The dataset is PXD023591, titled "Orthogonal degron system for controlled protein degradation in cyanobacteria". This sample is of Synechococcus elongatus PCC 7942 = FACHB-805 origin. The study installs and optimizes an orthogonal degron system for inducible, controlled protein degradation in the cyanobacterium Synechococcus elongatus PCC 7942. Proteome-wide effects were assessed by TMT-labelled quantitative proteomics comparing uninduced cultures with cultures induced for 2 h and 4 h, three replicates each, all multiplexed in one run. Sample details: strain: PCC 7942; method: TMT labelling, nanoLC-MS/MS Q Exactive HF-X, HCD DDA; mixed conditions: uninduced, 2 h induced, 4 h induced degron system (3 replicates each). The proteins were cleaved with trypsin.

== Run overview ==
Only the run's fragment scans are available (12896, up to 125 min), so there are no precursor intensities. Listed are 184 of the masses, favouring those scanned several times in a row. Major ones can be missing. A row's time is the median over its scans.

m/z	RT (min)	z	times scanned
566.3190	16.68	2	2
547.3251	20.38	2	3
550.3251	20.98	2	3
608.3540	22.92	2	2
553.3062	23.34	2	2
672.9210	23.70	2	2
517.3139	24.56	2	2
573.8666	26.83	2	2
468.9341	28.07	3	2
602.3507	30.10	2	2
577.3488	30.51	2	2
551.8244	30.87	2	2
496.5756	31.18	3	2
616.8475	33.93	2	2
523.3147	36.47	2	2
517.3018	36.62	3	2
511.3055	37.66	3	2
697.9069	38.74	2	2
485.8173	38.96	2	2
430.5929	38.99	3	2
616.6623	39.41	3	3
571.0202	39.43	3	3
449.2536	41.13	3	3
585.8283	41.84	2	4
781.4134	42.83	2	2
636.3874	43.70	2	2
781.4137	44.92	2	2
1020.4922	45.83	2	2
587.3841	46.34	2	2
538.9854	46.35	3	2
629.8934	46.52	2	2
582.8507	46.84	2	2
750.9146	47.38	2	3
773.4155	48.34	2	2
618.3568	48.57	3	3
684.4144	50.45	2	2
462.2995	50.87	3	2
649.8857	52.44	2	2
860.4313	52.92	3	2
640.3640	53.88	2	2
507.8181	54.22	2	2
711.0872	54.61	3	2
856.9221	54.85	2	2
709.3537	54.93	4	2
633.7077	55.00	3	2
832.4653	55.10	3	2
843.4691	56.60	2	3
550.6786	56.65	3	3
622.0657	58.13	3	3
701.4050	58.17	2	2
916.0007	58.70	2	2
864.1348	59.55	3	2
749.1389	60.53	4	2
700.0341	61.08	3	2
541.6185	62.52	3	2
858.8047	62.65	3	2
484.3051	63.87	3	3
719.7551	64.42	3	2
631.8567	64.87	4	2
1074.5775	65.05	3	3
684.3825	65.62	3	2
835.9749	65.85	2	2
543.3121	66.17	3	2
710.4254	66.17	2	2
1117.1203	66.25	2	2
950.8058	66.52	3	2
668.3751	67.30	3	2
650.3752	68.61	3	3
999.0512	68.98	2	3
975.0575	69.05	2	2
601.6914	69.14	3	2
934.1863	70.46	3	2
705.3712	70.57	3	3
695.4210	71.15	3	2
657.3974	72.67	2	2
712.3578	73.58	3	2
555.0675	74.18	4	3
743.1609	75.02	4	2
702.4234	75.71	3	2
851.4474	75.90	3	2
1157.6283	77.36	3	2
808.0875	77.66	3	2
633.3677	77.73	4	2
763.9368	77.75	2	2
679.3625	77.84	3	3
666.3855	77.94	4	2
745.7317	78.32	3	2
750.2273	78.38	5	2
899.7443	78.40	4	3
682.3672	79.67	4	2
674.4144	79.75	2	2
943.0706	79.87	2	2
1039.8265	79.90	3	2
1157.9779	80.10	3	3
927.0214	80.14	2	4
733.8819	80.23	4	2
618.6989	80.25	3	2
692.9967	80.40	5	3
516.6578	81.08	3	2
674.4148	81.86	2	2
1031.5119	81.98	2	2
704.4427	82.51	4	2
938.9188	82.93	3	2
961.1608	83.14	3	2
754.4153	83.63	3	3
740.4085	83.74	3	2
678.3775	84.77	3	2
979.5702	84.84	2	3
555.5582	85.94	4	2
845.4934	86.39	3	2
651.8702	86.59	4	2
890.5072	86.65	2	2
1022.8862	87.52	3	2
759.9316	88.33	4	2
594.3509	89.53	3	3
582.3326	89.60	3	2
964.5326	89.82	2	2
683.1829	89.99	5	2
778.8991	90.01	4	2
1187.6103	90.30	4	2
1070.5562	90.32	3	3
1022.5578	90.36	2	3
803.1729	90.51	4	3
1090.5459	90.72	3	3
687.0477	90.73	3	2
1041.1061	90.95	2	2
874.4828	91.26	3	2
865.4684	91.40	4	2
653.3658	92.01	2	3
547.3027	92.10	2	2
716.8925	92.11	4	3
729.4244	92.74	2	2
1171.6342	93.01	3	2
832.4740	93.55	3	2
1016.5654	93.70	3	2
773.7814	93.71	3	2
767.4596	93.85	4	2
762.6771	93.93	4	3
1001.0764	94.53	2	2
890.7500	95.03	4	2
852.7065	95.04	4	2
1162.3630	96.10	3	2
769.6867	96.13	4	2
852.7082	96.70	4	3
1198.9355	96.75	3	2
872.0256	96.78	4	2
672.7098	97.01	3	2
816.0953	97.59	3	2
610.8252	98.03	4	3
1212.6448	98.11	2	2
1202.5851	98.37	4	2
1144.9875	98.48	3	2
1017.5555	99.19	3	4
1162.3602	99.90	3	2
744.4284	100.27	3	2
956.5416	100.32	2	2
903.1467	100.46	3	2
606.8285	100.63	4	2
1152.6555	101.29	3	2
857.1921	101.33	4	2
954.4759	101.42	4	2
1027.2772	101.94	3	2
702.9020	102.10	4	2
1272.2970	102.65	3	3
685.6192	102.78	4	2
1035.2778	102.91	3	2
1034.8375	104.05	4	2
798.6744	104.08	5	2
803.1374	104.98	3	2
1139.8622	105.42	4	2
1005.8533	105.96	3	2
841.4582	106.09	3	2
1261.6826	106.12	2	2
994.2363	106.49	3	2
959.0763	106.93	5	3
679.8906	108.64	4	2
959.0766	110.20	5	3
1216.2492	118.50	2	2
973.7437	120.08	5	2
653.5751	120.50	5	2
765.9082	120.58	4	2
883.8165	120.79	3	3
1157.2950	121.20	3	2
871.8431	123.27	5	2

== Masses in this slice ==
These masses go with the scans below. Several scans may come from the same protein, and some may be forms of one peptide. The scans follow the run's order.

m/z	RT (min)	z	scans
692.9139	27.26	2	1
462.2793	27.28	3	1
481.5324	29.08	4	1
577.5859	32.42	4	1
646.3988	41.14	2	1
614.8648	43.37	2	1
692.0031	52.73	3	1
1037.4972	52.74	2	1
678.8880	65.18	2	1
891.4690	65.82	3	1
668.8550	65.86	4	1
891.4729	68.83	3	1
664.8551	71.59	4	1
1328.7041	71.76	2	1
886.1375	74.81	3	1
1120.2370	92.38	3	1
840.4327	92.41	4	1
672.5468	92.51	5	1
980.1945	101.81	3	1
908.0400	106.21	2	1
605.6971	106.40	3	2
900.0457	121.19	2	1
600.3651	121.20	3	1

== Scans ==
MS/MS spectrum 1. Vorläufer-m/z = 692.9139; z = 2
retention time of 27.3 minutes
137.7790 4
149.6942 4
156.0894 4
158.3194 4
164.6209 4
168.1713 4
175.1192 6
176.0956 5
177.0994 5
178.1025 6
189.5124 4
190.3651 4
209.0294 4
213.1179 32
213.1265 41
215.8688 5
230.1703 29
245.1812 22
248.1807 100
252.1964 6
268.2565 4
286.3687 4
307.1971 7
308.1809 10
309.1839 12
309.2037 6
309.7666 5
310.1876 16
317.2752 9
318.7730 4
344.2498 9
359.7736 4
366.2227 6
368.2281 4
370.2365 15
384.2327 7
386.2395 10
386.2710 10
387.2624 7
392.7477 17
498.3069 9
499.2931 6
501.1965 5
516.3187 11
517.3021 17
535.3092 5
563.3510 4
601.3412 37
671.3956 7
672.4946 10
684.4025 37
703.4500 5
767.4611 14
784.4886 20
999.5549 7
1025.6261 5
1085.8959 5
Fragment annotation: 175.1192 [y_1+ +R]; 601.3412 [y_5+]; 999.5549 [y_9+]; 386.2710 [b_1+ +(tmt)-R]; 784.4886 [b_5+]; 392.7477 [b_5++]; 1025.6261 [b_7+ +IQ]; 767.4611 [b_5-NH3+]; 384.2327 [b_5-NH3++]; 684.4025 [precursor-NH3++]; 230.1703 [tag ion]
Best match: (tmt)-RVLADIQQGR
Posterior probability: 0.90
Lower-ranked matches: none found

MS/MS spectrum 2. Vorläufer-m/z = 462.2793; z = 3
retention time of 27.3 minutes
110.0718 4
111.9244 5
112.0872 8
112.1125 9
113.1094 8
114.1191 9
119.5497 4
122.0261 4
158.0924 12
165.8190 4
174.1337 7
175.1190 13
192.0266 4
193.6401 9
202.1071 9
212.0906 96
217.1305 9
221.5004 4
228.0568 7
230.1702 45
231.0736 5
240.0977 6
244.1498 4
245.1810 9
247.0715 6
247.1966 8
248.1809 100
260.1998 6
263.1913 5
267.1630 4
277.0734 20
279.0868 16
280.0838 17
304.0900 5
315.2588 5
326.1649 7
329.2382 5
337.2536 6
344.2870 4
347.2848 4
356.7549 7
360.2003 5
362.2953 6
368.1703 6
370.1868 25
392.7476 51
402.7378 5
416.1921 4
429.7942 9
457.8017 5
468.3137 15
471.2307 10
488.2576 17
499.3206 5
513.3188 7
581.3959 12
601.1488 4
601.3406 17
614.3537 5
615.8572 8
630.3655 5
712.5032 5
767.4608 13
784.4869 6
Same neutral mass as scan 1, in a different charge state and at about the same time. Shared peaks include that scan's b_5+, b_5++, y_1+ and y_5+.
Fragment annotation: 175.1190 [y_1+ +R]; 360.2003 [y_3+ +QG]; 488.2576 [y_4+ +Q]; 601.3406 [y_5+ +I]; 193.6401 [b_1++ +(tmt)-R]; 784.4869 [b_5+]; 392.7476 [b_5++]; 513.3188 [b_7++ +IQ]; 158.0924 [y_1-NH3+]; 471.2307 [y_4-NH3+]; 468.3137 [b_2-NH3+]; 581.3959 [b_3-NH3+]; 767.4608 [b_5-NH3+]; 112.0872 [imm R-NH3]; 230.1702 [tag ion]
Best match: (tmt)-RVLADIQQGR
Posterior probability: 0.99
Lower-ranked matches: none found

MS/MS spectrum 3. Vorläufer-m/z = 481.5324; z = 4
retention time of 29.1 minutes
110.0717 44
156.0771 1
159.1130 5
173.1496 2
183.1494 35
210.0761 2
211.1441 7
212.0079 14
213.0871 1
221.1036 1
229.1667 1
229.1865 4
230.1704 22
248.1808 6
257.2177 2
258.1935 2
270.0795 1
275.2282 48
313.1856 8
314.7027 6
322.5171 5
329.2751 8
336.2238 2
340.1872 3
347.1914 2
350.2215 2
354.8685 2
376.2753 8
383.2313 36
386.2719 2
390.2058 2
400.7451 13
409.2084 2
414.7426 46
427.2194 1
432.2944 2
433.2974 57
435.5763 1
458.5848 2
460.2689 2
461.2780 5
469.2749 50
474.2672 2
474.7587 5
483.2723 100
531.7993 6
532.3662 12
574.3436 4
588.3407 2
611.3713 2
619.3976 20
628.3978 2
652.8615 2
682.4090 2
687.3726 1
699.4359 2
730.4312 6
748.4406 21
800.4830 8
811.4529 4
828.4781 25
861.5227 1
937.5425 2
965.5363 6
Fragment annotation: 376.2753 [y_1+ +K(tmt)]; 433.2974 [y_2+ +G]; 532.3662 [y_3+ +V]; 619.3976 [y_4+ +S]; 748.4406 [y_5+ +E]; 861.5227 [y_6+ +I]; 386.2719 [b_1+ +(tmt)-R]; 628.3978 [b_3+ +LE]; 314.7027 [b_3++]; 699.4359 [b_4+ +A]; 350.2215 [b_4++]; 828.4781 [b_5+ +E]; 414.7426 [b_5++]; 965.5363 [b_6+ +H]; 483.2723 [b_6++]; 322.5171 [b_6+++]; 531.7993 [b_7++ +P]; 354.8685 [b_7+++]; 588.3407 [b_8++ +I]; 652.8615 [b_9++ +E]; 435.5763 [b_9+++]; 730.4312 [y_5-H2O+]; 611.3713 [b_3-NH3+]; 682.4090 [b_4-NH3+]; 811.4529 [b_5-NH3+]; 474.2672 [b_6-H2O++]; 474.7587 [b_6-NH3++]; 687.3726 [b_10-H2O++]; 800.4830 [a_5+]; 937.5425 [a_6+]; 183.1494 [PI-CO internal]; 211.1441 [PI internal]; 340.1872 [PIE internal]; 427.2194 [PIES internal]; 110.0717 [imm H]; 230.1704 [tag ion]
Best match: (tmt)-RLEAEHPIESVGK(tmt)
Posterior probability: 0.99
Lower-ranked matches: none found

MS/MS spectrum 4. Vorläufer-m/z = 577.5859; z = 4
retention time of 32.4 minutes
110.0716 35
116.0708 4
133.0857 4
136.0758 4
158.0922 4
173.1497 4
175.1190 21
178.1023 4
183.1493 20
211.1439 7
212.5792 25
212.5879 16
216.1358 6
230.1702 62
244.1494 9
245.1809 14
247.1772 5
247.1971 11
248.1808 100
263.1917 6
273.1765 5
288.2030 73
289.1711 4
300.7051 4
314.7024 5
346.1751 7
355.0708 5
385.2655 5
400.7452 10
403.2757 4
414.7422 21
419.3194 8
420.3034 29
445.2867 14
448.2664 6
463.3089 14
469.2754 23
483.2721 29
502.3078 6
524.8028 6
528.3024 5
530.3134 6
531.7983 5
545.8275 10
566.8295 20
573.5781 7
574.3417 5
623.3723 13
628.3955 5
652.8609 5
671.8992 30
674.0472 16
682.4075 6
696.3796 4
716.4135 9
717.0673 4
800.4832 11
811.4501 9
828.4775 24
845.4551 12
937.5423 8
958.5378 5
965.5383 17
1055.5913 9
Compared with scan 3, this peptide measures about 384.21 Da heavier. Shared peaks include that scan's b_3+, b_3++, b_5+, b_5++, b_6+, b_6++, b_7++ and b_9++.
Fragment annotation: 175.1190 [y_1+ +R]; 288.2030 [y_2+ +L]; 273.1765 [y_5+++ +GK(tmt)D]; 502.3078 [y_7++ +SV]; 566.8295 [y_8++ +E]; 623.3723 [y_9++ +I]; 671.8992 [y_10++ +P]; 448.2664 [y_10+++]; 628.3955 [b_3+ +(tmt)-RLE]; 314.7024 [b_3++]; 828.4775 [b_5+ +AE]; 414.7422 [b_5++]; 965.5383 [b_6+ +H]; 483.2721 [b_6++]; 531.7983 [b_7++ +P]; 652.8609 [b_9++ +IE]; 696.3796 [b_10++ +S]; 674.0472 [b_14+++]; 158.0922 [y_1-NH3+]; 800.4832 [y_5-NH3+]; 400.7452 [y_5-NH3++]; 682.4075 [b_4-NH3+]; 811.4501 [b_5-NH3+]; 937.5423 [a_6+]; 183.1493 [PI-CO internal]; 211.1439 [PI internal]; 530.3134 [GK(tmt)D internal]; 110.0716 [imm H]; 230.1702 [tag ion]
Best match: (tmt)-RLEAEHPIESVGK(tmt)DLR
Posterior probability: 0.99
Lower-ranked matches: none found

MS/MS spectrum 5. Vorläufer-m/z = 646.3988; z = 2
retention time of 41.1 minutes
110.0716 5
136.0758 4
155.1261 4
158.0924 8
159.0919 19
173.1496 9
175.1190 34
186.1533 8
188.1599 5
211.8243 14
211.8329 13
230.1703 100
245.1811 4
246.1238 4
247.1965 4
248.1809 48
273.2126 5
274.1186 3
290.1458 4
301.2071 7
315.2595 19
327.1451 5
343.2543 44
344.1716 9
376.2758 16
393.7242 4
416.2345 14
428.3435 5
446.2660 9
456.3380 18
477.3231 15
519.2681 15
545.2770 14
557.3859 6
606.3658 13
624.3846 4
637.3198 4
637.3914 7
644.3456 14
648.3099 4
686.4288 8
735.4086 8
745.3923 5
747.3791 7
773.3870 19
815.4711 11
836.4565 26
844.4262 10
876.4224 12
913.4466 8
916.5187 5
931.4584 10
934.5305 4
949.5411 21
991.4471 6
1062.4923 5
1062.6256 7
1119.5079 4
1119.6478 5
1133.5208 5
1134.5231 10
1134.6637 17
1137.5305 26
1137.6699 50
Fragment annotation: 376.2758 [y_1+ +K(tmt)]; 477.3231 [y_2+ +T]; 606.3658 [y_3+ +E]; 735.4086 [y_4+ +E]; 836.4565 [y_5+ +T]; 949.5411 [y_6+ +I]; 343.2543 [b_1+ +(tmt)-L]; 456.3380 [b_2+ +I]; 557.3859 [b_3+ +T]; 686.4288 [b_4+ +E]; 815.4711 [b_5+ +E]; 916.5187 [b_6+ +T]; 315.2595 [a_1+]; 428.3435 [a_2+]; 637.3914 [precursor-H2O++]; 230.1703 [tag ion]
Best match: (tmt)-LITEETK(tmt)
Posterior probability: 0.99
Lower-ranked matches: none found

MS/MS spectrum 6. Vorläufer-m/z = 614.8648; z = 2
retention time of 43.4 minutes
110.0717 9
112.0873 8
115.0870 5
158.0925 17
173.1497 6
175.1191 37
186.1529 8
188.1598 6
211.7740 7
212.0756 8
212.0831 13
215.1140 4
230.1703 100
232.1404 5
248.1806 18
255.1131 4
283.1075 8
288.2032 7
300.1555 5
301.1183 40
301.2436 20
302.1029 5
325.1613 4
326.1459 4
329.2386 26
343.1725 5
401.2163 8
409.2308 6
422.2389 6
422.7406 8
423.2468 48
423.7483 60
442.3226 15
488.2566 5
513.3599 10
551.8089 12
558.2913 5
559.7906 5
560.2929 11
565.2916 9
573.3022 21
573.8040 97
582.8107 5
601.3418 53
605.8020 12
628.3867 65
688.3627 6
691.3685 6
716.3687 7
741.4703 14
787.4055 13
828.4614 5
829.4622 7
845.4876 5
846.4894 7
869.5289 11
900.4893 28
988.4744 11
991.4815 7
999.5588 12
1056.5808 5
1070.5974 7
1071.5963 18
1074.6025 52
Compared with scan 1, this peptide measures about 156.10 Da lighter. Shared peaks include scan 1's y_1+ and y_5+. Shifted by that mass: scan 1's b_5+ to 628.3867 (b_4+ here), b_7+ to 869.5289 (b_6+ here).
Fragment annotation: 175.1191 [y_1+ +R]; 232.1404 [y_2+ +G]; 488.2566 [y_4+ +QQ]; 601.3418 [y_5+ +I]; 716.3687 [y_6+ +D]; 787.4055 [y_7+ +A]; 900.4893 [y_8+ +L]; 329.2386 [b_1+ +(tmt)-V]; 442.3226 [b_2+ +L]; 513.3599 [b_3+ +A]; 628.3867 [b_4+ +D]; 741.4703 [b_5+ +I]; 869.5289 [b_6+ +Q]; 158.0925 [y_1-NH3+]; 215.1140 [y_2-NH3+]; 343.1725 [y_3-NH3+]; 301.2436 [a_1+]; 300.1555 [LAD internal]; 112.0873 [imm R-NH3]; 230.1703 [tag ion]
Best match: (tmt)-VLADIQQGR
Posterior probability: 0.99
Lower-ranked matches: none found

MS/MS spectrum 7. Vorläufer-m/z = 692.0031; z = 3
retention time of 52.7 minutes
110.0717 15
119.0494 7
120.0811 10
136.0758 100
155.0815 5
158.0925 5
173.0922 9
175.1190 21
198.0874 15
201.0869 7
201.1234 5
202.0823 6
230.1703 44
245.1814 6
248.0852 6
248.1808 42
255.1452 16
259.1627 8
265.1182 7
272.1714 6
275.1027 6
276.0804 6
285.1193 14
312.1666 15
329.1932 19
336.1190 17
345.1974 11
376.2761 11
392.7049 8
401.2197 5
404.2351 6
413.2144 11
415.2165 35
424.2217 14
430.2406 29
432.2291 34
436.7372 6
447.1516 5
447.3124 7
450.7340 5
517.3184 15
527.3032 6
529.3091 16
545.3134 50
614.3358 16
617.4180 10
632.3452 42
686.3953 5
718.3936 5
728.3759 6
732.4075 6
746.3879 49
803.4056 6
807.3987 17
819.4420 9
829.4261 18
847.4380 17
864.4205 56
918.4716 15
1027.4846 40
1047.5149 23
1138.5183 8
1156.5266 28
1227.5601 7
Fragment annotation: 175.1190 [y_1+ +R]; 272.1714 [y_2+ +P]; 329.1932 [y_3+ +G]; 430.2406 [y_4+ +T]; 529.3091 [y_5+ +V]; 807.3987 [y_7+ +DY]; 864.4205 [y_8+ +G]; 1027.4846 [y_9+ +Y]; 1156.5266 [y_10+ +E]; 1227.5601 [y_11+ +A]; 345.1974 [b_1+ +(tmt)-D]; 432.2291 [b_2+ +S]; 545.3134 [b_3+ +I]; 632.3452 [b_4+ +S]; 746.3879 [b_5+ +N]; 847.4380 [b_6+ +T]; 918.4716 [b_7+ +A]; 1047.5149 [b_8+ +E]; 158.0925 [y_1-NH3+]; 255.1452 [y_2-NH3+]; 312.1666 [y_3-NH3+]; 413.2144 [y_4-NH3+]; 1138.5183 [y_10-H2O+]; 527.3032 [b_3-H2O+]; 614.3358 [b_4-H2O+]; 728.3759 [b_5-H2O+]; 829.4261 [b_6-H2O+]; 404.2351 [a_2+]; 517.3184 [a_3+]; 718.3936 [a_5+]; 819.4420 [a_6+]; 155.0815 [GP internal]; 173.0922 [TA internal]; 201.0869 [AE internal]; 201.1234 [SI internal]; 202.0823 [SN internal]; 336.1190 [YGD internal]; 136.0758 [imm Y]; 230.1703 [tag ion]
Best match: (tmt)-DSISNTAEYGDYVTGPR
Posterior probability: 0.99
Lower-ranked matches: none found

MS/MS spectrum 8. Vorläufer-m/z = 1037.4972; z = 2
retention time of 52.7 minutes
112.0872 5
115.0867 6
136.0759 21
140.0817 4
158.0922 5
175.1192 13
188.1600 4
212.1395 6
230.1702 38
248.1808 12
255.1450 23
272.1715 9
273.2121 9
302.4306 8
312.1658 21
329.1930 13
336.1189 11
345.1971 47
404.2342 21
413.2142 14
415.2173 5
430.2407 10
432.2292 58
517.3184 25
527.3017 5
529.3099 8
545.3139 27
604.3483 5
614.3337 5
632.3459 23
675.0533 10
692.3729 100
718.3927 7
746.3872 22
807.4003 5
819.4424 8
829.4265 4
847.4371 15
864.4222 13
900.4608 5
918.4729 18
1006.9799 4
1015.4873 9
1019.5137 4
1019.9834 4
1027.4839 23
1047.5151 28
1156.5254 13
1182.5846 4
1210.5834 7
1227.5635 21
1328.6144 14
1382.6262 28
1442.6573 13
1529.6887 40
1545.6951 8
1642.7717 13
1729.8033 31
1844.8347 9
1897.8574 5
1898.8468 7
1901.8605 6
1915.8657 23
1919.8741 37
The same neutral mass as scan 7, in a different charge state and at about the same time. Shared peaks include that scan's y_3+, y_4+, y_5+, y_7+, y_8+, y_9+, y_10+ and y_11+.
Fragment annotation: 175.1192 [y_1+ +R]; 272.1715 [y_2+ +P]; 329.1930 [y_3+ +G]; 430.2407 [y_4+ +T]; 529.3099 [y_5+ +V]; 692.3729 [y_6+ +Y]; 807.4003 [y_7+ +D]; 864.4222 [y_8+ +G]; 1027.4839 [y_9+ +Y]; 1156.5254 [y_10+ +E]; 1227.5635 [y_11+ +A]; 1328.6144 [y_12+ +T]; 1442.6573 [y_13+ +N]; 1529.6887 [y_14+ +S]; 1642.7717 [y_15+ +I]; 1729.8033 [y_16+ +S]; 345.1971 [b_1+ +(tmt)-D]; 432.2292 [b_2+ +S]; 545.3139 [b_3+ +I]; 632.3459 [b_4+ +S]; 746.3872 [b_5+ +N]; 847.4371 [b_6+ +T]; 918.4729 [b_7+ +A]; 1047.5151 [b_8+ +E]; 1210.5834 [b_9+ +Y]; 1382.6262 [b_11+ +GD]; 1545.6951 [b_12+ +Y]; 158.0922 [y_1-NH3+]; 255.1450 [y_2-NH3+]; 312.1658 [y_3-NH3+]; 413.2142 [y_4-NH3+]; 527.3017 [b_3-H2O+]; 614.3337 [b_4-H2O+]; 829.4265 [b_6-H2O+]; 900.4608 [b_7-H2O+]; 404.2342 [a_2+]; 517.3184 [a_3+]; 604.3483 [a_4+]; 718.3927 [a_5+]; 819.4424 [a_6+]; 1182.5846 [a_9+]; 336.1189 [YGD internal]; 112.0872 [imm R-NH3]; 136.0759 [imm Y]; 230.1702 [tag ion]
Best match: (tmt)-DSISNTAEYGDYVTGPR
Posterior probability: 0.99
Lower-ranked matches: none found

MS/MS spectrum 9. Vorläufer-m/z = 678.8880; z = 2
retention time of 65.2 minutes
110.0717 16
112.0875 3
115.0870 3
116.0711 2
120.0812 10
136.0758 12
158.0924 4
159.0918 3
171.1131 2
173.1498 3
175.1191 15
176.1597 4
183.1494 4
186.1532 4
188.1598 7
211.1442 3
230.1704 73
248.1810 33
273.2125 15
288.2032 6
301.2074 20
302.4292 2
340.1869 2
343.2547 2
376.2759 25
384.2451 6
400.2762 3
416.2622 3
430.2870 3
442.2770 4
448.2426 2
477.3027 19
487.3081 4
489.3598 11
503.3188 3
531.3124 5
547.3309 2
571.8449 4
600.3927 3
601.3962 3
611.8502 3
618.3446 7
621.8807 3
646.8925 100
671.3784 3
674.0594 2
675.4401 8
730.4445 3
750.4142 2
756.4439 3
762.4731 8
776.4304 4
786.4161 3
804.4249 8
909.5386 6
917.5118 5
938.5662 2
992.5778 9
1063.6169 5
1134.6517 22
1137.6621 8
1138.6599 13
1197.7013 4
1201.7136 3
Fragment annotation: 376.2759 [y_1+ +K(tmt)]; 489.3598 [y_2+ +L]; 675.4401 [y_3+ +W]; 762.4731 [y_4+ +S]; 909.5386 [y_5+ +F]; 301.2074 [b_1+ +(tmt)-A]; 448.2426 [b_2+ +M(ox)]; 992.5778 [y_6-CH4SO+]; 384.2451 [b_2-CH4SO+]; 531.3124 [b_3-CH4SO+]; 618.3446 [b_4-CH4SO+]; 804.4249 [b_5-CH4SO+]; 917.5118 [b_6-CH4SO+]; 273.2125 [a_1+]; 646.8925 [precursor-CH4SO++]; 120.0812 [imm F]; 159.0918 [imm W]; 230.1704 [tag ion]
Best match: (tmt)-AM(ox)FSWLK(tmt)
Posterior probability: 0.99
Lower-ranked matches: none found

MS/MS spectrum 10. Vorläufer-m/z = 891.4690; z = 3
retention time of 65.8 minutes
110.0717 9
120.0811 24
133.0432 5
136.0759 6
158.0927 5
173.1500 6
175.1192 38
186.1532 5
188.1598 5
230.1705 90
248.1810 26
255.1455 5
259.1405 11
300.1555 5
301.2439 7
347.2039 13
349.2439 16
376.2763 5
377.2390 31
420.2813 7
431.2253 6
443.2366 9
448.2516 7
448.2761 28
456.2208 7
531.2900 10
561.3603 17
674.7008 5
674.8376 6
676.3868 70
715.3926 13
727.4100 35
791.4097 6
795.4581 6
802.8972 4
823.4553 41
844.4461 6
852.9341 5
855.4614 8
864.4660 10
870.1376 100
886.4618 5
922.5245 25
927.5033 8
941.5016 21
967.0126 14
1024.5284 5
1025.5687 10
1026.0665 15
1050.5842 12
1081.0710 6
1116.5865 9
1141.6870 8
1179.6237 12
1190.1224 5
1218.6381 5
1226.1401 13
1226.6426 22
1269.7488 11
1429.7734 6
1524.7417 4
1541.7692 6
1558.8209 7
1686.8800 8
Fragment annotation: 175.1192 [y_1+ +R]; 347.2039 [y_3+ +AT]; 448.2516 [y_4+ +T]; 791.4097 [y_7+ +PVM(ox)]; 377.2390 [b_1+ +(tmt)-F]; 448.2761 [b_2+ +A]; 561.3603 [b_3+ +L]; 676.3868 [b_4+ +D]; 823.4553 [b_5+ +F]; 922.5245 [b_6+ +V]; 1050.5842 [b_7+ +Q]; 1179.6237 [b_8+ +E]; 1524.7417 [b_12+]; 941.5016 [b_13++ +K(tmt)]; 158.0927 [y_1-NH3+]; 259.1405 [y_2-NH3+]; 431.2253 [y_4-NH3+]; 531.2900 [y_5-CH4SO+]; 727.4100 [y_7-CH4SO+]; 1141.6870 [y_9-CH4SO+]; 1269.7488 [y_11-CH4SO+]; 1429.7734 [y_12-CH4SO+]; 1558.8209 [y_13-CH4SO+]; 1686.8800 [y_14-CH4SO+]; 1190.1224 [b_18-H2O++]; 349.2439 [a_1+]; 420.2813 [a_2+]; 795.4581 [a_5+]; 870.1376 [precursor-CH4SO+++]; 300.1555 [ALD internal]; 120.0811 [imm F]; 133.0432 [imm C(cam)]; 230.1705 [tag ion]
Best match: (tmt)-FALDFVQEC(cam)GAGK(tmt)PVM(ox)TATR
Posterior probability: 0.99
Lower-ranked matches: none found

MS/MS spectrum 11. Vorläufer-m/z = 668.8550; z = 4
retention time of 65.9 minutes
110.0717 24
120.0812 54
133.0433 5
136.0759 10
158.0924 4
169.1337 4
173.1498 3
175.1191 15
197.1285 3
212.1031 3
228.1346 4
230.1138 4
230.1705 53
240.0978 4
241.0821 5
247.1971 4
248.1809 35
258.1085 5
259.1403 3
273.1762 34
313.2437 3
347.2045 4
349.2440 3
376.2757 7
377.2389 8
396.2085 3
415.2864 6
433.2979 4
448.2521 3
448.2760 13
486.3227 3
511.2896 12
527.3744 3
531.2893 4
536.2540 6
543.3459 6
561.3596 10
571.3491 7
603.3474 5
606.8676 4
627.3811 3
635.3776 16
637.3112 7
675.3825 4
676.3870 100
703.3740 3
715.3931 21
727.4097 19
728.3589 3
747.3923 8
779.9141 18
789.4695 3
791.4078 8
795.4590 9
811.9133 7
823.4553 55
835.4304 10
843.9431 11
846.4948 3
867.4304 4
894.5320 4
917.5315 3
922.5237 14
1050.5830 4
The same neutral mass as scan 10, at another charge and at about the same time. The peaks in common include scan 10's b_4+, b_5+, b_6+, b_7+, y_1+, y_3+, y_4+ and y_7+.
Fragment annotation: 175.1191 [y_1+ +R]; 347.2045 [y_3+ +AT]; 448.2521 [y_4+ +T]; 791.4078 [y_7+ +PVM(ox)]; 396.2085 [y_7++]; 603.3474 [y_9++ +GK(tmt)]; 747.3923 [y_12++ +C(cam)GA]; 811.9133 [y_13++ +E]; 377.2389 [b_1+ +(tmt)-F]; 448.2760 [b_2+ +A]; 561.3596 [b_3+ +L]; 676.3870 [b_4+ +D]; 823.4553 [b_5+ +F]; 922.5237 [b_6+ +V]; 1050.5830 [b_7+ +Q]; 158.0924 [y_1-NH3+]; 259.1403 [y_2-NH3+]; 531.2893 [y_5-CH4SO+]; 727.4097 [y_7-CH4SO+]; 571.3491 [y_9-CH4SO++]; 715.3931 [y_12-CH4SO++]; 779.9141 [y_13-CH4SO++]; 867.4304 [y_14-NH3++]; 543.3459 [b_3-H2O+]; 349.2440 [a_1+]; 795.4590 [a_5+]; 894.5320 [a_6+]; 169.1337 [PV-CO internal]; 197.1285 [PV internal]; 228.1346 [VQ internal]; 230.1138 [QE-CO internal]; 240.0978 [QE-H2O internal]; 258.1085 [QE internal]; 415.2864 [GK(tmt) internal]; 486.3227 [AGK(tmt) internal]; 120.0812 [imm F]; 133.0433 [imm C(cam)]; 230.1705 [tag ion]
Best match: (tmt)-FALDFVQEC(cam)GAGK(tmt)PVM(ox)TATR
Posterior probability: 0.99
Lower-ranked matches: none found

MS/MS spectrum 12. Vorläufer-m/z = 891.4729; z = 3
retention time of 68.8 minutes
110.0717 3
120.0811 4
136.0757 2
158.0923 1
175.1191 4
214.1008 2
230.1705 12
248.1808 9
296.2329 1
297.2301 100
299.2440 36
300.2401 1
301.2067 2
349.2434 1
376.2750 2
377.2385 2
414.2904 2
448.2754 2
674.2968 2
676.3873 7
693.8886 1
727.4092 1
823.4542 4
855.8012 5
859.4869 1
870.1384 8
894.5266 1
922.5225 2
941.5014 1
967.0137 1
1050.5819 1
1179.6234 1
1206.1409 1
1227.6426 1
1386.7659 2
The same neutral mass as scan 11, at another charge, but 3 min later. Recurring here: scan 11's b_1+, b_2+, b_4+, b_5+, b_6+, b_7+ and y_1+.
Fragment annotation: 175.1191 [y_1+ +R]; 377.2385 [b_1+ +(tmt)-F]; 448.2754 [b_2+ +A]; 676.3873 [b_4+ +LD]; 823.4542 [b_5+ +F]; 922.5225 [b_6+ +V]; 1050.5819 [b_7+ +Q]; 1179.6234 [b_8+ +E]; 941.5014 [b_13++]; 158.0923 [y_1-NH3+]; 727.4092 [y_7-CH4SO+]; 349.2434 [a_1+]; 894.5266 [a_6+]; 870.1384 [precursor-CH4SO+++]; 120.0811 [imm F]; 230.1705 [tag ion]
Best match: (tmt)-FALDFVQEC(cam)GAGK(tmt)PVM(ox)TATR
Posterior probability: 0.90
Lower-ranked matches: none found

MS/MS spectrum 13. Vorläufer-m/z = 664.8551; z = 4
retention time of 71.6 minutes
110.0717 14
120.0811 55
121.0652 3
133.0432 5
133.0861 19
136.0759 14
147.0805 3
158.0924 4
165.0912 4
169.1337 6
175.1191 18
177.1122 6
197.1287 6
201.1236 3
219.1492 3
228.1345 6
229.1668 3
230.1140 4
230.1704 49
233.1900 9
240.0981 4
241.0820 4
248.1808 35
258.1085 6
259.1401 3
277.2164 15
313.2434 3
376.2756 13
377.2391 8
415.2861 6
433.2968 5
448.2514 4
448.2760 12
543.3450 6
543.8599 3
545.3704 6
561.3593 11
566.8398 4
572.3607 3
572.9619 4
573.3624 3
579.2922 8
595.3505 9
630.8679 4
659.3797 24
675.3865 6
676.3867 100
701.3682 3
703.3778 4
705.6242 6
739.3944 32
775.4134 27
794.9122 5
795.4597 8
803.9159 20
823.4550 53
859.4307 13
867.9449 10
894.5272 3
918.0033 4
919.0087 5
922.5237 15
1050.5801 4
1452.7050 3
Against scan 10, this peptide measures about 15.99 Da lighter. Recurring here: that scan's b_2+, b_3+, b_4+, b_5+, b_6+, b_7+, y_1+ and y_4+. Shifted by that mass: scan 10's y_7+ to 775.4134.
Fragment annotation: 175.1191 [y_1+ +R]; 448.2514 [y_4+ +TAT]; 579.2922 [y_5+ +M]; 775.4134 [y_7+ +PV]; 566.8398 [y_8++ +K(tmt)]; 595.3505 [y_9++ +G]; 630.8679 [y_10++ +A]; 659.3797 [y_11++ +G]; 739.3944 [y_12++ +C(cam)]; 803.9159 [y_13++ +E]; 867.9449 [y_14++ +Q]; 377.2391 [b_1+ +(tmt)-F]; 448.2760 [b_2+ +A]; 561.3593 [b_3+ +L]; 676.3867 [b_4+ +D]; 823.4550 [b_5+ +F]; 922.5237 [b_6+ +V]; 1050.5801 [b_7+ +Q]; 158.0924 [y_1-NH3+]; 259.1401 [y_2-NH3+]; 794.9122 [y_13-H2O++]; 859.4307 [y_14-NH3++]; 543.3450 [b_3-H2O+]; 795.4597 [a_5+]; 894.5272 [a_6+]; 169.1337 [PV-CO internal]; 197.1287 [PV internal]; 228.1345 [VQ internal]; 230.1140 [QE-CO internal]; 240.0981 [QE-H2O internal]; 258.1085 [QE internal]; 415.2861 [GK(tmt) internal]; 120.0811 [imm F]; 133.0432 [imm C(cam)]; 230.1704 [tag ion]
Best match: (tmt)-FALDFVQEC(cam)GAGK(tmt)PVMTATR
Posterior probability: 0.99
Lower-ranked matches: none found

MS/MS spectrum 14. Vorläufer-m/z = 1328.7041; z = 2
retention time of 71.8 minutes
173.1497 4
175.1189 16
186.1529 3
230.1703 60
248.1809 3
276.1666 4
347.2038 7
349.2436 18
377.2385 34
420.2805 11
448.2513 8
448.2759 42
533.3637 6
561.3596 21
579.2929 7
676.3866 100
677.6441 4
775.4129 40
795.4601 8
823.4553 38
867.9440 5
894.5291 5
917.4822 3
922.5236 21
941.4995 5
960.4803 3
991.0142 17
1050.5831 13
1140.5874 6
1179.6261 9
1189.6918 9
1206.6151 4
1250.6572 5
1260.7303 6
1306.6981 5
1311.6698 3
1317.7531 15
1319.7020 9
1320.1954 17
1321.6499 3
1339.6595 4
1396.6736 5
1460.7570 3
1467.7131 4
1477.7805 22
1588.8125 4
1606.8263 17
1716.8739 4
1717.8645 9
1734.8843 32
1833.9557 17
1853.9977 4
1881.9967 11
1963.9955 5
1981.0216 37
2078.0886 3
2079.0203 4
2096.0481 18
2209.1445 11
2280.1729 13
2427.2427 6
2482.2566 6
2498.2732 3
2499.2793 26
The same neutral mass as scan 13, in a different charge state and at about the same time. Recurring here: that scan's b_5+, b_6+, b_7+, y_1+, y_4+, y_5+, y_7+ and y_14++.
Fragment annotation: 175.1189 [y_1+ +R]; 276.1666 [y_2+ +T]; 347.2038 [y_3+ +A]; 448.2513 [y_4+ +T]; 579.2929 [y_5+ +M]; 775.4129 [y_7+ +PV]; 1189.6918 [y_9+ +GK(tmt)]; 1260.7303 [y_10+ +A]; 1317.7531 [y_11+ +G]; 1477.7805 [y_12+ +C(cam)]; 1606.8263 [y_13+ +E]; 1734.8843 [y_14+ +Q]; 867.9440 [y_14++]; 1833.9557 [y_15+ +V]; 917.4822 [y_15++]; 1981.0216 [y_16+ +F]; 991.0142 [y_16++]; 2096.0481 [y_17+ +D]; 2280.1729 [y_19+ +AL]; 1140.5874 [y_19++]; 377.2385 [b_1+ +(tmt)-F]; 448.2759 [b_2+ +A]; 561.3596 [b_3+ +L]; 676.3866 [b_4+ +D]; 823.4553 [b_5+ +F]; 922.5236 [b_6+ +V]; 1050.5831 [b_7+ +Q]; 1179.6261 [b_8+ +E]; 1339.6595 [b_9+ +C(cam)]; 1396.6736 [b_10+ +G]; 1467.7131 [b_11+ +A]; 1881.9967 [b_13+ +GK(tmt)]; 941.4995 [b_13++]; 2209.1445 [b_16+ +PVM]; 1460.7570 [y_12-NH3+]; 1588.8125 [y_13-H2O+]; 1716.8739 [y_14-H2O+]; 1717.8645 [y_14-NH3+]; 1963.9955 [y_16-NH3+]; 2079.0203 [y_17-NH3+]; 1321.6499 [b_9-H2O+]; 349.2436 [a_1+]; 420.2805 [a_2+]; 533.3637 [a_3+]; 795.4601 [a_5+]; 894.5291 [a_6+]; 1853.9977 [a_13+]; 1319.7020 [precursor-H2O++]; 1320.1954 [precursor-NH3++]; 230.1703 [tag ion]
Best match: (tmt)-FALDFVQEC(cam)GAGK(tmt)PVMTATR
Posterior probability: 0.99
Lower-ranked matches: none found

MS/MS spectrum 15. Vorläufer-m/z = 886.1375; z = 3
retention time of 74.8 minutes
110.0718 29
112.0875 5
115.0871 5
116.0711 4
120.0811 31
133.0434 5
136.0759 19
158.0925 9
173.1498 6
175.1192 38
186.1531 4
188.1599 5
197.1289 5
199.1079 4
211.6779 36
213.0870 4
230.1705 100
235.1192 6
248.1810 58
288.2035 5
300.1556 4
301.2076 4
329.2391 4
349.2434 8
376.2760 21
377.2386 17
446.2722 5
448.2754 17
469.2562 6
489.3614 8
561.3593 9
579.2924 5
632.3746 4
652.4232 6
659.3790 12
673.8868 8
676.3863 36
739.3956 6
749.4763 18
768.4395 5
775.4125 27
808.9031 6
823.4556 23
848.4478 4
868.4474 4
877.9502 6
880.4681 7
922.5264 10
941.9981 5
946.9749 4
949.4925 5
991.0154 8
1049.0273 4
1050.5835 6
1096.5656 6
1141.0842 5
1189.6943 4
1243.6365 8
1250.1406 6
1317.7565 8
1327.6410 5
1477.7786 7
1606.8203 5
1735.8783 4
The same neutral mass as scan 13, in a different charge state, but 3 min later. The peaks in common include scan 13's b_5+, b_6+, b_7+, y_1+, y_5+, y_7+, y_11++ and y_12++.
Fragment annotation: 175.1192 [y_1+ +R]; 579.2924 [y_5+]; 775.4125 [y_7+ +PV]; 1189.6943 [y_9+ +GK(tmt)]; 1317.7565 [y_11+ +GA]; 659.3790 [y_11++]; 1477.7786 [y_12+ +C(cam)]; 739.3956 [y_12++]; 1606.8203 [y_13+ +E]; 991.0154 [y_16++ +FVQ]; 377.2386 [b_1+ +(tmt)-F]; 448.2754 [b_2+ +A]; 561.3593 [b_3+ +L]; 676.3863 [b_4+ +D]; 823.4556 [b_5+ +F]; 922.5264 [b_6+ +V]; 1050.5835 [b_7+ +Q]; 158.0925 [y_1-NH3+]; 1096.5656 [b_16-NH3++]; 349.2434 [a_1+]; 880.4681 [precursor-NH3+++]; 300.1556 [ALD internal]; 112.0875 [imm R-NH3]; 120.0811 [imm F]; 133.0434 [imm C(cam)]; 230.1705 [tag ion]
Best match: (tmt)-FALDFVQEC(cam)GAGK(tmt)PVMTATR
Posterior probability: 0.99
Lower-ranked matches: none found

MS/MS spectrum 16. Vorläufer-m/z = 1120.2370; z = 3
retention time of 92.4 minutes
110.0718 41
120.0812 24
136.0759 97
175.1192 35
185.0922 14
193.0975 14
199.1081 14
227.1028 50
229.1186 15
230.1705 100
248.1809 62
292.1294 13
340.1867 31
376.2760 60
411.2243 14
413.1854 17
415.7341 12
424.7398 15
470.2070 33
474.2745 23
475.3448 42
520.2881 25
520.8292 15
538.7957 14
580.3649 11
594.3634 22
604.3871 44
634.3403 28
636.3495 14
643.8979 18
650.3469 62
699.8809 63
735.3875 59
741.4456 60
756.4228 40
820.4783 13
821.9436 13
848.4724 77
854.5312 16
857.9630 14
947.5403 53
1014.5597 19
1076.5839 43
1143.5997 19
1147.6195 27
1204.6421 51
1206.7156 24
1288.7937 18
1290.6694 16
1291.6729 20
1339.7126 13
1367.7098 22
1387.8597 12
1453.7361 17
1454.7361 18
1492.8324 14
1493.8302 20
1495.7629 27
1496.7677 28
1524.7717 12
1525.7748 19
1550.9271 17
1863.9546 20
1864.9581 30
Fragment annotation: 376.2760 [y_1+ +K(tmt)]; 475.3448 [y_2+ +V]; 604.3871 [y_3+ +E]; 741.4456 [y_4+ +H]; 854.5312 [y_5+ +L]; 1014.5597 [y_6+ +C(cam)]; 1143.5997 [y_7+ +E]; 1290.6694 [y_8+ +F]; 1453.7361 [y_9+ +Y]; 1524.7717 [y_10+ +A]; 1863.9546 [y_13+ +PEL]; 634.3403 [b_4+]; 735.3875 [b_5+ +T]; 848.4724 [b_6+ +L]; 947.5403 [b_7+ +V]; 1076.5839 [b_8+ +E]; 1147.6195 [b_9+ +A]; 1204.6421 [b_10+ +G]; 1367.7098 [b_11+ +Y]; 1495.7629 [b_12+ +Q]; 820.4783 [a_6+]; 1339.7126 [a_11+]; 199.1081 [PE-CO internal]; 227.1028 [PE internal]; 229.1186 [VE internal]; 292.1294 [YQ internal]; 340.1867 [PEL internal]; 411.2243 [PELA internal]; 110.0718 [imm H]; 120.0812 [imm F]; 136.0759 [imm Y]; 230.1705 [tag ion]; 1291.6729 [y_8+ isotope]; 1454.7361 [y_9+ isotope]; 1496.7677 [b_12+ isotope]; 1525.7748 [y_10+ isotope]; 1864.9581 [y_13+ isotope]
Best match: (tmt)-AGFETLVEAGYQPELAYFEC(cam)LHEVK(tmt)
Posterior probability: 0.99
Lower-ranked matches: none found

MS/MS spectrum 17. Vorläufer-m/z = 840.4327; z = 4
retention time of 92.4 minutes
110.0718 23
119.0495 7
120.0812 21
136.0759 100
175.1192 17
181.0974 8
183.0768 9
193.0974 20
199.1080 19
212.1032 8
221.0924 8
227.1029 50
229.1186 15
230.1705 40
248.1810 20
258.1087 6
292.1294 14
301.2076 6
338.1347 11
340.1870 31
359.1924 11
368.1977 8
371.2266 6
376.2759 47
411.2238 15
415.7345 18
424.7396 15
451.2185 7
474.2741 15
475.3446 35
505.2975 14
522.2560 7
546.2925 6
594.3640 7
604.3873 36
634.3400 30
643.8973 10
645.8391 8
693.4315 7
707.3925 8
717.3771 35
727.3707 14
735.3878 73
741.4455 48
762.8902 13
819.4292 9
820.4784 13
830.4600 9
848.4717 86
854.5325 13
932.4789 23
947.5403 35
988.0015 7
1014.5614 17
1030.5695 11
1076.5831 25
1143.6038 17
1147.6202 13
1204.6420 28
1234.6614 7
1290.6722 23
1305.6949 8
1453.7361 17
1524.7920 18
The same neutral mass as scan 16, at another charge and at about the same time. Shared peaks include that scan's y_2+, y_3+, y_4+, y_5+, y_6+, y_7+, y_8+ and y_9+.
Fragment annotation: 376.2759 [y_1+ +K(tmt)]; 475.3446 [y_2+ +V]; 604.3873 [y_3+ +E]; 741.4455 [y_4+ +H]; 371.2266 [y_4++]; 854.5325 [y_5+ +L]; 1014.5614 [y_6+ +C(cam)]; 1143.6038 [y_7+ +E]; 1290.6722 [y_8+ +F]; 645.8391 [y_8++]; 1453.7361 [y_9+ +Y]; 727.3707 [y_9++]; 762.8902 [y_10++ +A]; 819.4292 [y_11++ +L]; 932.4789 [y_13++ +PE]; 301.2076 [b_1+ +(tmt)-A]; 505.2975 [b_3+ +GF]; 634.3400 [b_4+ +E]; 735.3878 [b_5+ +T]; 848.4717 [b_6+ +L]; 947.5403 [b_7+ +V]; 1076.5831 [b_8+ +E]; 1147.6202 [b_9+ +A]; 1204.6420 [b_10+ +G]; 988.0015 [y_14-NH3++]; 717.3771 [b_5-H2O+]; 830.4600 [b_6-H2O+]; 707.3925 [a_5+]; 820.4784 [a_6+]; 193.0974 [GY-CO internal]; 199.1080 [PE-CO internal]; 221.0924 [GY internal]; 227.1029 [PE internal]; 229.1186 [VE internal]; 258.1087 [EAG internal]; 292.1294 [YQ internal]; 340.1870 [PEL internal]; 411.2238 [PELA internal]; 110.0718 [imm H]; 120.0812 [imm F]; 136.0759 [imm Y]; 230.1705 [tag ion]
Best match: (tmt)-AGFETLVEAGYQPELAYFEC(cam)LHEVK(tmt)
Posterior probability: 0.99
Lower-ranked matches: none found

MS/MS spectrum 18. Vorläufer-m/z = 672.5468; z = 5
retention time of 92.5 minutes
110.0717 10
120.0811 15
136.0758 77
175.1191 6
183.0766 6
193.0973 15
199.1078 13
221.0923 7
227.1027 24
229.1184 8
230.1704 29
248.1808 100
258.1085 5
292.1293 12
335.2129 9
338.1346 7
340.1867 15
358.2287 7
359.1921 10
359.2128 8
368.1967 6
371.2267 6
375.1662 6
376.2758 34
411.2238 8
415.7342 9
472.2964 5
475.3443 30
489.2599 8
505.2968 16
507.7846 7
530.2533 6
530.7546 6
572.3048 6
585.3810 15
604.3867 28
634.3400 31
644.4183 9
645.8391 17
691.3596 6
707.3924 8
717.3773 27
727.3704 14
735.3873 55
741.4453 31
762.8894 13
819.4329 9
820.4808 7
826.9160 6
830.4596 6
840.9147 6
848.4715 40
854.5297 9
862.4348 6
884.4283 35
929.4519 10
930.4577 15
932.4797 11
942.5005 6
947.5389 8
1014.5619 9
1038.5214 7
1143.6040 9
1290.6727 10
The same neutral mass as scan 17, in a different charge state and at about the same time. The peaks in common include that scan's y_6+, y_7+, y_8+, y_8++, y_9++, y_10++, y_11++ and y_13++.
Fragment annotation: 376.2758 [y_1+ +K(tmt)]; 475.3443 [y_2+ +V]; 604.3867 [y_3+ +E]; 741.4453 [y_4+ +H]; 371.2267 [y_4++]; 854.5297 [y_5+ +L]; 1014.5619 [y_6+ +C(cam)]; 507.7846 [y_6++]; 1143.6040 [y_7+ +E]; 572.3048 [y_7++]; 1290.6727 [y_8+ +F]; 645.8391 [y_8++]; 727.3704 [y_9++ +Y]; 762.8894 [y_10++ +A]; 819.4329 [y_11++ +L]; 932.4797 [y_13++ +PE]; 358.2287 [b_2+ +(tmt)-AG]; 505.2968 [b_3+ +F]; 634.3400 [b_4+ +E]; 735.3873 [b_5+ +T]; 848.4715 [b_6+ +L]; 947.5389 [b_7+ +V]; 717.3773 [b_5-H2O+]; 830.4596 [b_6-H2O+]; 707.3924 [a_5+]; 820.4808 [a_6+]; 193.0973 [GY-CO internal]; 199.1078 [PE-CO internal]; 221.0923 [GY internal]; 227.1027 [PE internal]; 229.1184 [VE internal]; 258.1085 [EAG internal]; 292.1293 [YQ internal]; 340.1867 [PEL internal]; 411.2238 [PELA internal]; 110.0717 [imm H]; 120.0811 [imm F]; 136.0758 [imm Y]; 230.1704 [tag ion]
Best match: (tmt)-AGFETLVEAGYQPELAYFEC(cam)LHEVK(tmt)
Posterior probability: 0.99
Lower-ranked matches: none found

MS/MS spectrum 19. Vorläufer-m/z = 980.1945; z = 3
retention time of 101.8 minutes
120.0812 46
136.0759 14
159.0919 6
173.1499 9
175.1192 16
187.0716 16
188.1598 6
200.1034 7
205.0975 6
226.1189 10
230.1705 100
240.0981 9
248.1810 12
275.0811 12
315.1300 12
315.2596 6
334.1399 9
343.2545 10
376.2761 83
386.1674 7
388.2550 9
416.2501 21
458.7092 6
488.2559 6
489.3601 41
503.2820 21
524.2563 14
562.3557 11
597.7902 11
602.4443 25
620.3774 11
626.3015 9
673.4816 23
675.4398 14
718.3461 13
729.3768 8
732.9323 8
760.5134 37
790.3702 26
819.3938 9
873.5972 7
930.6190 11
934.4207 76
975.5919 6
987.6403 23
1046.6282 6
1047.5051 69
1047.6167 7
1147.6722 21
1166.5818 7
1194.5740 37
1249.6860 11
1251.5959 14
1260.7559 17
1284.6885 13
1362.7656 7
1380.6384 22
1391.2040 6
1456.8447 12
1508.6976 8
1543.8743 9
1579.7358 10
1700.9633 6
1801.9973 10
Fragment annotation: 376.2761 [y_1+ +K(tmt)]; 489.3601 [y_2+ +I]; 602.4443 [y_3+ +L]; 673.4816 [y_4+ +A]; 760.5134 [y_5+ +S]; 873.5972 [y_6+ +L]; 930.6190 [y_7+ +G]; 987.6403 [y_8+ +G]; 1147.6722 [y_9+ +C(cam)]; 1260.7559 [y_10+ +L]; 488.2559 [b_2+ +(tmt)-EE]; 718.3461 [b_4+ +TE]; 819.3938 [b_5+ +T]; 934.4207 [b_6+ +D]; 1047.5051 [b_7+ +L]; 1194.5740 [b_8+ +F]; 1251.5959 [b_9+ +G]; 1380.6384 [b_10+ +E]; 1508.6976 [b_11+ +Q]; 1579.7358 [b_12+ +A]; 1166.5818 [a_8+]; 187.0716 [GE internal]; 200.1034 [QA internal]; 205.0975 [FG internal]; 275.0811 [C(cam)GG internal]; 315.1300 [GEQ internal]; 334.1399 [FGE internal]; 386.1674 [GEQA internal]; 120.0812 [imm F]; 230.1705 [tag ion]
Best match: (tmt)-EETETDLFGEQAVLC(cam)GGLSALIK(tmt)
Posterior probability: 0.99
Lower-ranked matches: none found

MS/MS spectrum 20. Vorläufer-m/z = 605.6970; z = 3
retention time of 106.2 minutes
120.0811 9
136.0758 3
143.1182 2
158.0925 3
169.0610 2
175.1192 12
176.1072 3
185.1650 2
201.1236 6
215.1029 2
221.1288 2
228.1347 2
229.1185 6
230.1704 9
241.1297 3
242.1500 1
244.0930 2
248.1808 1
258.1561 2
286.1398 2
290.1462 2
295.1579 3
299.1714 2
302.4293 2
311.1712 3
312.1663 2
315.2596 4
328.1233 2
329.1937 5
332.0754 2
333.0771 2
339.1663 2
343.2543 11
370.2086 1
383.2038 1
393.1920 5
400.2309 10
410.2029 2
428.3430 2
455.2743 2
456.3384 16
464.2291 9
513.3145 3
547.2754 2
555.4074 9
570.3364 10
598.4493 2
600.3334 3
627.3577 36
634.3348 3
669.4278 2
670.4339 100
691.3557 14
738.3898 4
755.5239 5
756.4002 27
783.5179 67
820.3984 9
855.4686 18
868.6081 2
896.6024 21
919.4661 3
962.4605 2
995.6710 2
Fragment annotation: 175.1192 [y_1+ +R]; 393.1920 [y_3+ +AM(ox)]; 464.2291 [y_4+ +A]; 634.3348 [y_6+ +GL]; 691.3557 [y_7+ +G]; 820.3984 [y_8+ +E]; 919.4661 [y_9+ +V]; 343.2543 [b_1+ +(tmt)-L]; 456.3384 [b_2+ +I]; 555.4074 [b_3+ +V]; 670.4339 [b_4+ +D]; 783.5179 [b_5+ +L]; 896.6024 [b_6+ +I]; 995.6710 [b_7+ +V]; 158.0925 [y_1-NH3+]; 258.1561 [y_2-CH4SO+]; 329.1937 [y_3-CH4SO+]; 400.2309 [y_4-CH4SO+]; 513.3145 [y_5-CH4SO+]; 570.3364 [y_6-CH4SO+]; 627.3577 [y_7-CH4SO+]; 756.4002 [y_8-CH4SO+]; 855.4686 [y_9-CH4SO+]; 315.2596 [a_1+]; 428.3430 [a_2+]; 755.5239 [a_5+]; 868.6081 [a_6+]; 201.1236 [DL-CO internal]; 215.1029 [VD internal]; 228.1347 [GGL internal]; 229.1185 [DL internal]; 242.1500 [GLA internal]; 244.0930 [EGG internal]; 286.1398 [VEG internal]; 299.1714 [GGLA internal]; 230.1704 [tag ion]
Best match: (tmt)-LIVDLIVEGGLAAM(ox)R
Posterior probability: 0.90
Lower-ranked matches: none found

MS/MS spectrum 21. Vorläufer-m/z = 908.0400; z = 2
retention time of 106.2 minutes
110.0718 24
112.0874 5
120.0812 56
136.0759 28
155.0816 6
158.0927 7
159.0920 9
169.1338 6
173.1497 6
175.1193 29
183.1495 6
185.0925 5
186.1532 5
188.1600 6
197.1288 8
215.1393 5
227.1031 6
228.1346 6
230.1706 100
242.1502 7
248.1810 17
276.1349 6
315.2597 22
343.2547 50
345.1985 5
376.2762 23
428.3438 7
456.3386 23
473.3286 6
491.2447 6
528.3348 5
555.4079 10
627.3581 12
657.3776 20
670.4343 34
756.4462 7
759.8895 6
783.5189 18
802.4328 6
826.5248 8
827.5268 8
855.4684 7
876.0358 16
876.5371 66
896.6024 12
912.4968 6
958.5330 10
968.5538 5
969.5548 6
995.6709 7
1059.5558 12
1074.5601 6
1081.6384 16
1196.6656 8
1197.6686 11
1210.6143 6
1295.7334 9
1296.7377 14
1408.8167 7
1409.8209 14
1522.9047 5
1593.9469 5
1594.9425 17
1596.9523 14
The same neutral mass as scan 20, at another charge and at about the same time. Shared peaks include that scan's b_1+, b_2+, b_3+, b_4+, b_5+, b_6+, b_7+ and y_1+.
Fragment annotation: 175.1193 [y_1+ +R]; 343.2547 [b_1+ +(tmt)-L]; 456.3386 [b_2+ +I]; 555.4079 [b_3+ +V]; 670.4343 [b_4+ +D]; 783.5189 [b_5+ +L]; 896.6024 [b_6+ +I]; 995.6709 [b_7+ +V]; 158.0927 [y_1-NH3+]; 627.3581 [y_7-CH4SO+]; 855.4684 [y_9-CH4SO+]; 968.5538 [y_10-CH4SO+]; 1081.6384 [y_11-CH4SO+]; 1196.6656 [y_12-CH4SO+]; 1295.7334 [y_13-CH4SO+]; 1408.8167 [y_14-CH4SO+]; 315.2597 [a_1+]; 428.3438 [a_2+]; 876.0358 [precursor-CH4SO++]; 228.1346 [GGL internal]; 242.1502 [GLA internal]; 112.0874 [imm R-NH3]; 230.1706 [tag ion]; 969.5548 [y_10-CH4SO+ isotope]; 1197.6686 [y_12-CH4SO+ isotope]; 1296.7377 [y_13-CH4SO+ isotope]
Best match: (tmt)-LIVDLIVEGGLAAM(ox)R
Posterior probability: 0.99
Lower-ranked matches: none found

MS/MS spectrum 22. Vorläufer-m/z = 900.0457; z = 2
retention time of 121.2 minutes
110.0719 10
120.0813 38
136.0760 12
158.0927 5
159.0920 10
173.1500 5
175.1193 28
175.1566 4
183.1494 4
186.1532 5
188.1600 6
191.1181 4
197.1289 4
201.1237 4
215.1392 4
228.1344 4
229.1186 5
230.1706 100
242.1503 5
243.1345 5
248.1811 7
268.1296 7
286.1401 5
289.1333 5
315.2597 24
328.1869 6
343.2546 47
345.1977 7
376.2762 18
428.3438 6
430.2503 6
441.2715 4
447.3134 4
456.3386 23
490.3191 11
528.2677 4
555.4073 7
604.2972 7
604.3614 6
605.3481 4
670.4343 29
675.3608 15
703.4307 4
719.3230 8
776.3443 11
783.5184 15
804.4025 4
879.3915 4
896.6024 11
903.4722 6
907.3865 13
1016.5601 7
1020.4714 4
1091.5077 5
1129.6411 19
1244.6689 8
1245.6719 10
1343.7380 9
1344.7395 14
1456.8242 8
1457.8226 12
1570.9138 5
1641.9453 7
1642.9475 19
Relative to scan 21, this peptide measures about 15.99 Da lighter. Shared peaks include scan 21's b_1+, b_2+, b_3+, b_4+, b_5+, b_6+ and y_1+.
Fragment annotation: 175.1193 [y_1+ +R]; 675.3608 [y_7+]; 804.4025 [y_8+ +E]; 903.4722 [y_9+ +V]; 1016.5601 [y_10+ +I]; 1129.6411 [y_11+ +L]; 1244.6689 [y_12+ +D]; 1343.7380 [y_13+ +V]; 1456.8242 [y_14+ +I]; 343.2546 [b_1+ +(tmt)-L]; 456.3386 [b_2+ +I]; 555.4073 [b_3+ +V]; 670.4343 [b_4+ +D]; 783.5184 [b_5+ +L]; 896.6024 [b_6+ +I]; 158.0927 [y_1-NH3+]; 289.1333 [y_2-NH3+]; 315.2597 [a_1+]; 428.3438 [a_2+]; 228.1344 [GGL internal]; 242.1503 [GLA internal]; 268.1296 [VEG-H2O internal]; 286.1401 [VEG internal]; 328.1869 [IVD internal]; 441.2715 [IVDL internal]; 230.1706 [tag ion]; 1245.6719 [y_12+ isotope]; 1344.7395 [y_13+ isotope]; 1457.8226 [y_14+ isotope]
Best match: (tmt)-LIVDLIVEGGLAAMR
Posterior probability: 0.90
Lower-ranked matches: none found

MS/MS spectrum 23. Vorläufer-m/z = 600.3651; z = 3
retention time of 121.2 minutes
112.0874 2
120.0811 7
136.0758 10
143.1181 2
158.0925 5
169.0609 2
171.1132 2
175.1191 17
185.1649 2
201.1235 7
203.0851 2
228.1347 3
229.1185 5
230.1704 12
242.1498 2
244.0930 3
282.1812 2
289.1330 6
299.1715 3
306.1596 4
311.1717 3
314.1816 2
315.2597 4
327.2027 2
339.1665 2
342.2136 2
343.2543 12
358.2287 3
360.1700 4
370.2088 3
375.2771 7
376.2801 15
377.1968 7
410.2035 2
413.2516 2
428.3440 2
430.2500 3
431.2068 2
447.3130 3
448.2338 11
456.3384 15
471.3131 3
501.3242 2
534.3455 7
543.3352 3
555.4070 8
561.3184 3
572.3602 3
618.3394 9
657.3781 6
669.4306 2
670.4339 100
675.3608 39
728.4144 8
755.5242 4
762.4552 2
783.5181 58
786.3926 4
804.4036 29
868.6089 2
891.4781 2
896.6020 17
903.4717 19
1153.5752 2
Same neutral mass as scan 22, in a different charge state and at about the same time. Recurring here: scan 22's b_3+, b_4+, b_5+, b_6+, y_1+, y_7+, y_8+ and y_9+.
Fragment annotation: 175.1191 [y_1+ +R]; 306.1596 [y_2+ +M]; 377.1968 [y_3+ +A]; 448.2338 [y_4+ +A]; 561.3184 [y_5+ +L]; 618.3394 [y_6+ +G]; 675.3608 [y_7+ +G]; 804.4036 [y_8+ +E]; 903.4717 [y_9+ +V]; 343.2543 [b_1+ +(tmt)-L]; 456.3384 [b_2+ +I]; 555.4070 [b_3+ +V]; 670.4339 [b_4+ +D]; 783.5181 [b_5+ +L]; 896.6020 [b_6+ +I]; 158.0925 [y_1-NH3+]; 289.1330 [y_2-NH3+]; 360.1700 [y_3-NH3+]; 431.2068 [y_4-NH3+]; 786.3926 [y_8-H2O+]; 315.2597 [a_1+]; 428.3440 [a_2+]; 755.5242 [a_5+]; 868.6089 [a_6+]; 143.1181 [GL-CO internal]; 171.1132 [GL internal]; 201.1235 [DL-CO internal]; 203.0851 [AM internal]; 228.1347 [GGL internal]; 229.1185 [DL internal]; 242.1498 [GLA internal]; 244.0930 [EGG internal]; 299.1715 [GGLA internal]; 112.0874 [imm R-NH3]; 230.1704 [tag ion]
Best match: (tmt)-LIVDLIVEGGLAAMR
Posterior probability: 0.99
Lower-ranked matches: none found

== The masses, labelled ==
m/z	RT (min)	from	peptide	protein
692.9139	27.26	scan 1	(tmt)-RVLADIQQGR	ilvC
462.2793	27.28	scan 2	(tmt)-RVLADIQQGR	ilvC
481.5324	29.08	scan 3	(tmt)-RLEAEHPIESVGK(tmt)	ilvC
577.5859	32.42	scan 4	(tmt)-RLEAEHPIESVGK(tmt)DLR	ilvC
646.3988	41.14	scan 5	(tmt)-LITEETK(tmt)	ilvC
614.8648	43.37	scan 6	(tmt)-VLADIQQGR	ilvC
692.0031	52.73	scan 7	(tmt)-DSISNTAEYGDYVTGPR	ilvC
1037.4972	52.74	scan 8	(tmt)-DSISNTAEYGDYVTGPR	ilvC
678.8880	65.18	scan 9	(tmt)-AM(ox)FSWLK(tmt)	ilvC
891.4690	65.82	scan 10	(tmt)-FALDFVQEC(cam)GAGK(tmt)PVM(ox)TATR	ilvC
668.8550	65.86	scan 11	(tmt)-FALDFVQEC(cam)GAGK(tmt)PVM(ox)TATR	ilvC
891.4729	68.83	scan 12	(tmt)-FALDFVQEC(cam)GAGK(tmt)PVM(ox)TATR	ilvC
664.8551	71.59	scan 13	(tmt)-FALDFVQEC(cam)GAGK(tmt)PVMTATR	ilvC
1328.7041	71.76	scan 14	(tmt)-FALDFVQEC(cam)GAGK(tmt)PVMTATR	ilvC
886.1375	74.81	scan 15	(tmt)-FALDFVQEC(cam)GAGK(tmt)PVMTATR	ilvC
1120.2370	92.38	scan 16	(tmt)-AGFETLVEAGYQPELAYFEC(cam)LHEVK(tmt)	ilvC
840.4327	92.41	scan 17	(tmt)-AGFETLVEAGYQPELAYFEC(cam)LHEVK(tmt)	ilvC
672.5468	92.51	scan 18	(tmt)-AGFETLVEAGYQPELAYFEC(cam)LHEVK(tmt)	ilvC
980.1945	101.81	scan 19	(tmt)-EETETDLFGEQAVLC(cam)GGLSALIK(tmt)	ilvC
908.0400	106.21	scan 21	(tmt)-LIVDLIVEGGLAAM(ox)R	ilvC
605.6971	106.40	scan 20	(tmt)-LIVDLIVEGGLAAM(ox)R	ilvC
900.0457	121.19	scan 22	(tmt)-LIVDLIVEGGLAAMR	ilvC
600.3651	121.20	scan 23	(tmt)-LIVDLIVEGGLAAMR	ilvC

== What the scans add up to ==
- Scans 1, 2, 3, 4, 5, 6, 7, 8, 9, 10, 11, 12, 13, 14, 15, 16, 17, 18, 19, 20, 21, 22 and 23: 11 peptides of Ketol-acid reductoisomerase (NADP(+)) (ilvC, Q31MY7). These scans cover residues 186-272 and 277-329 of its 330 residues.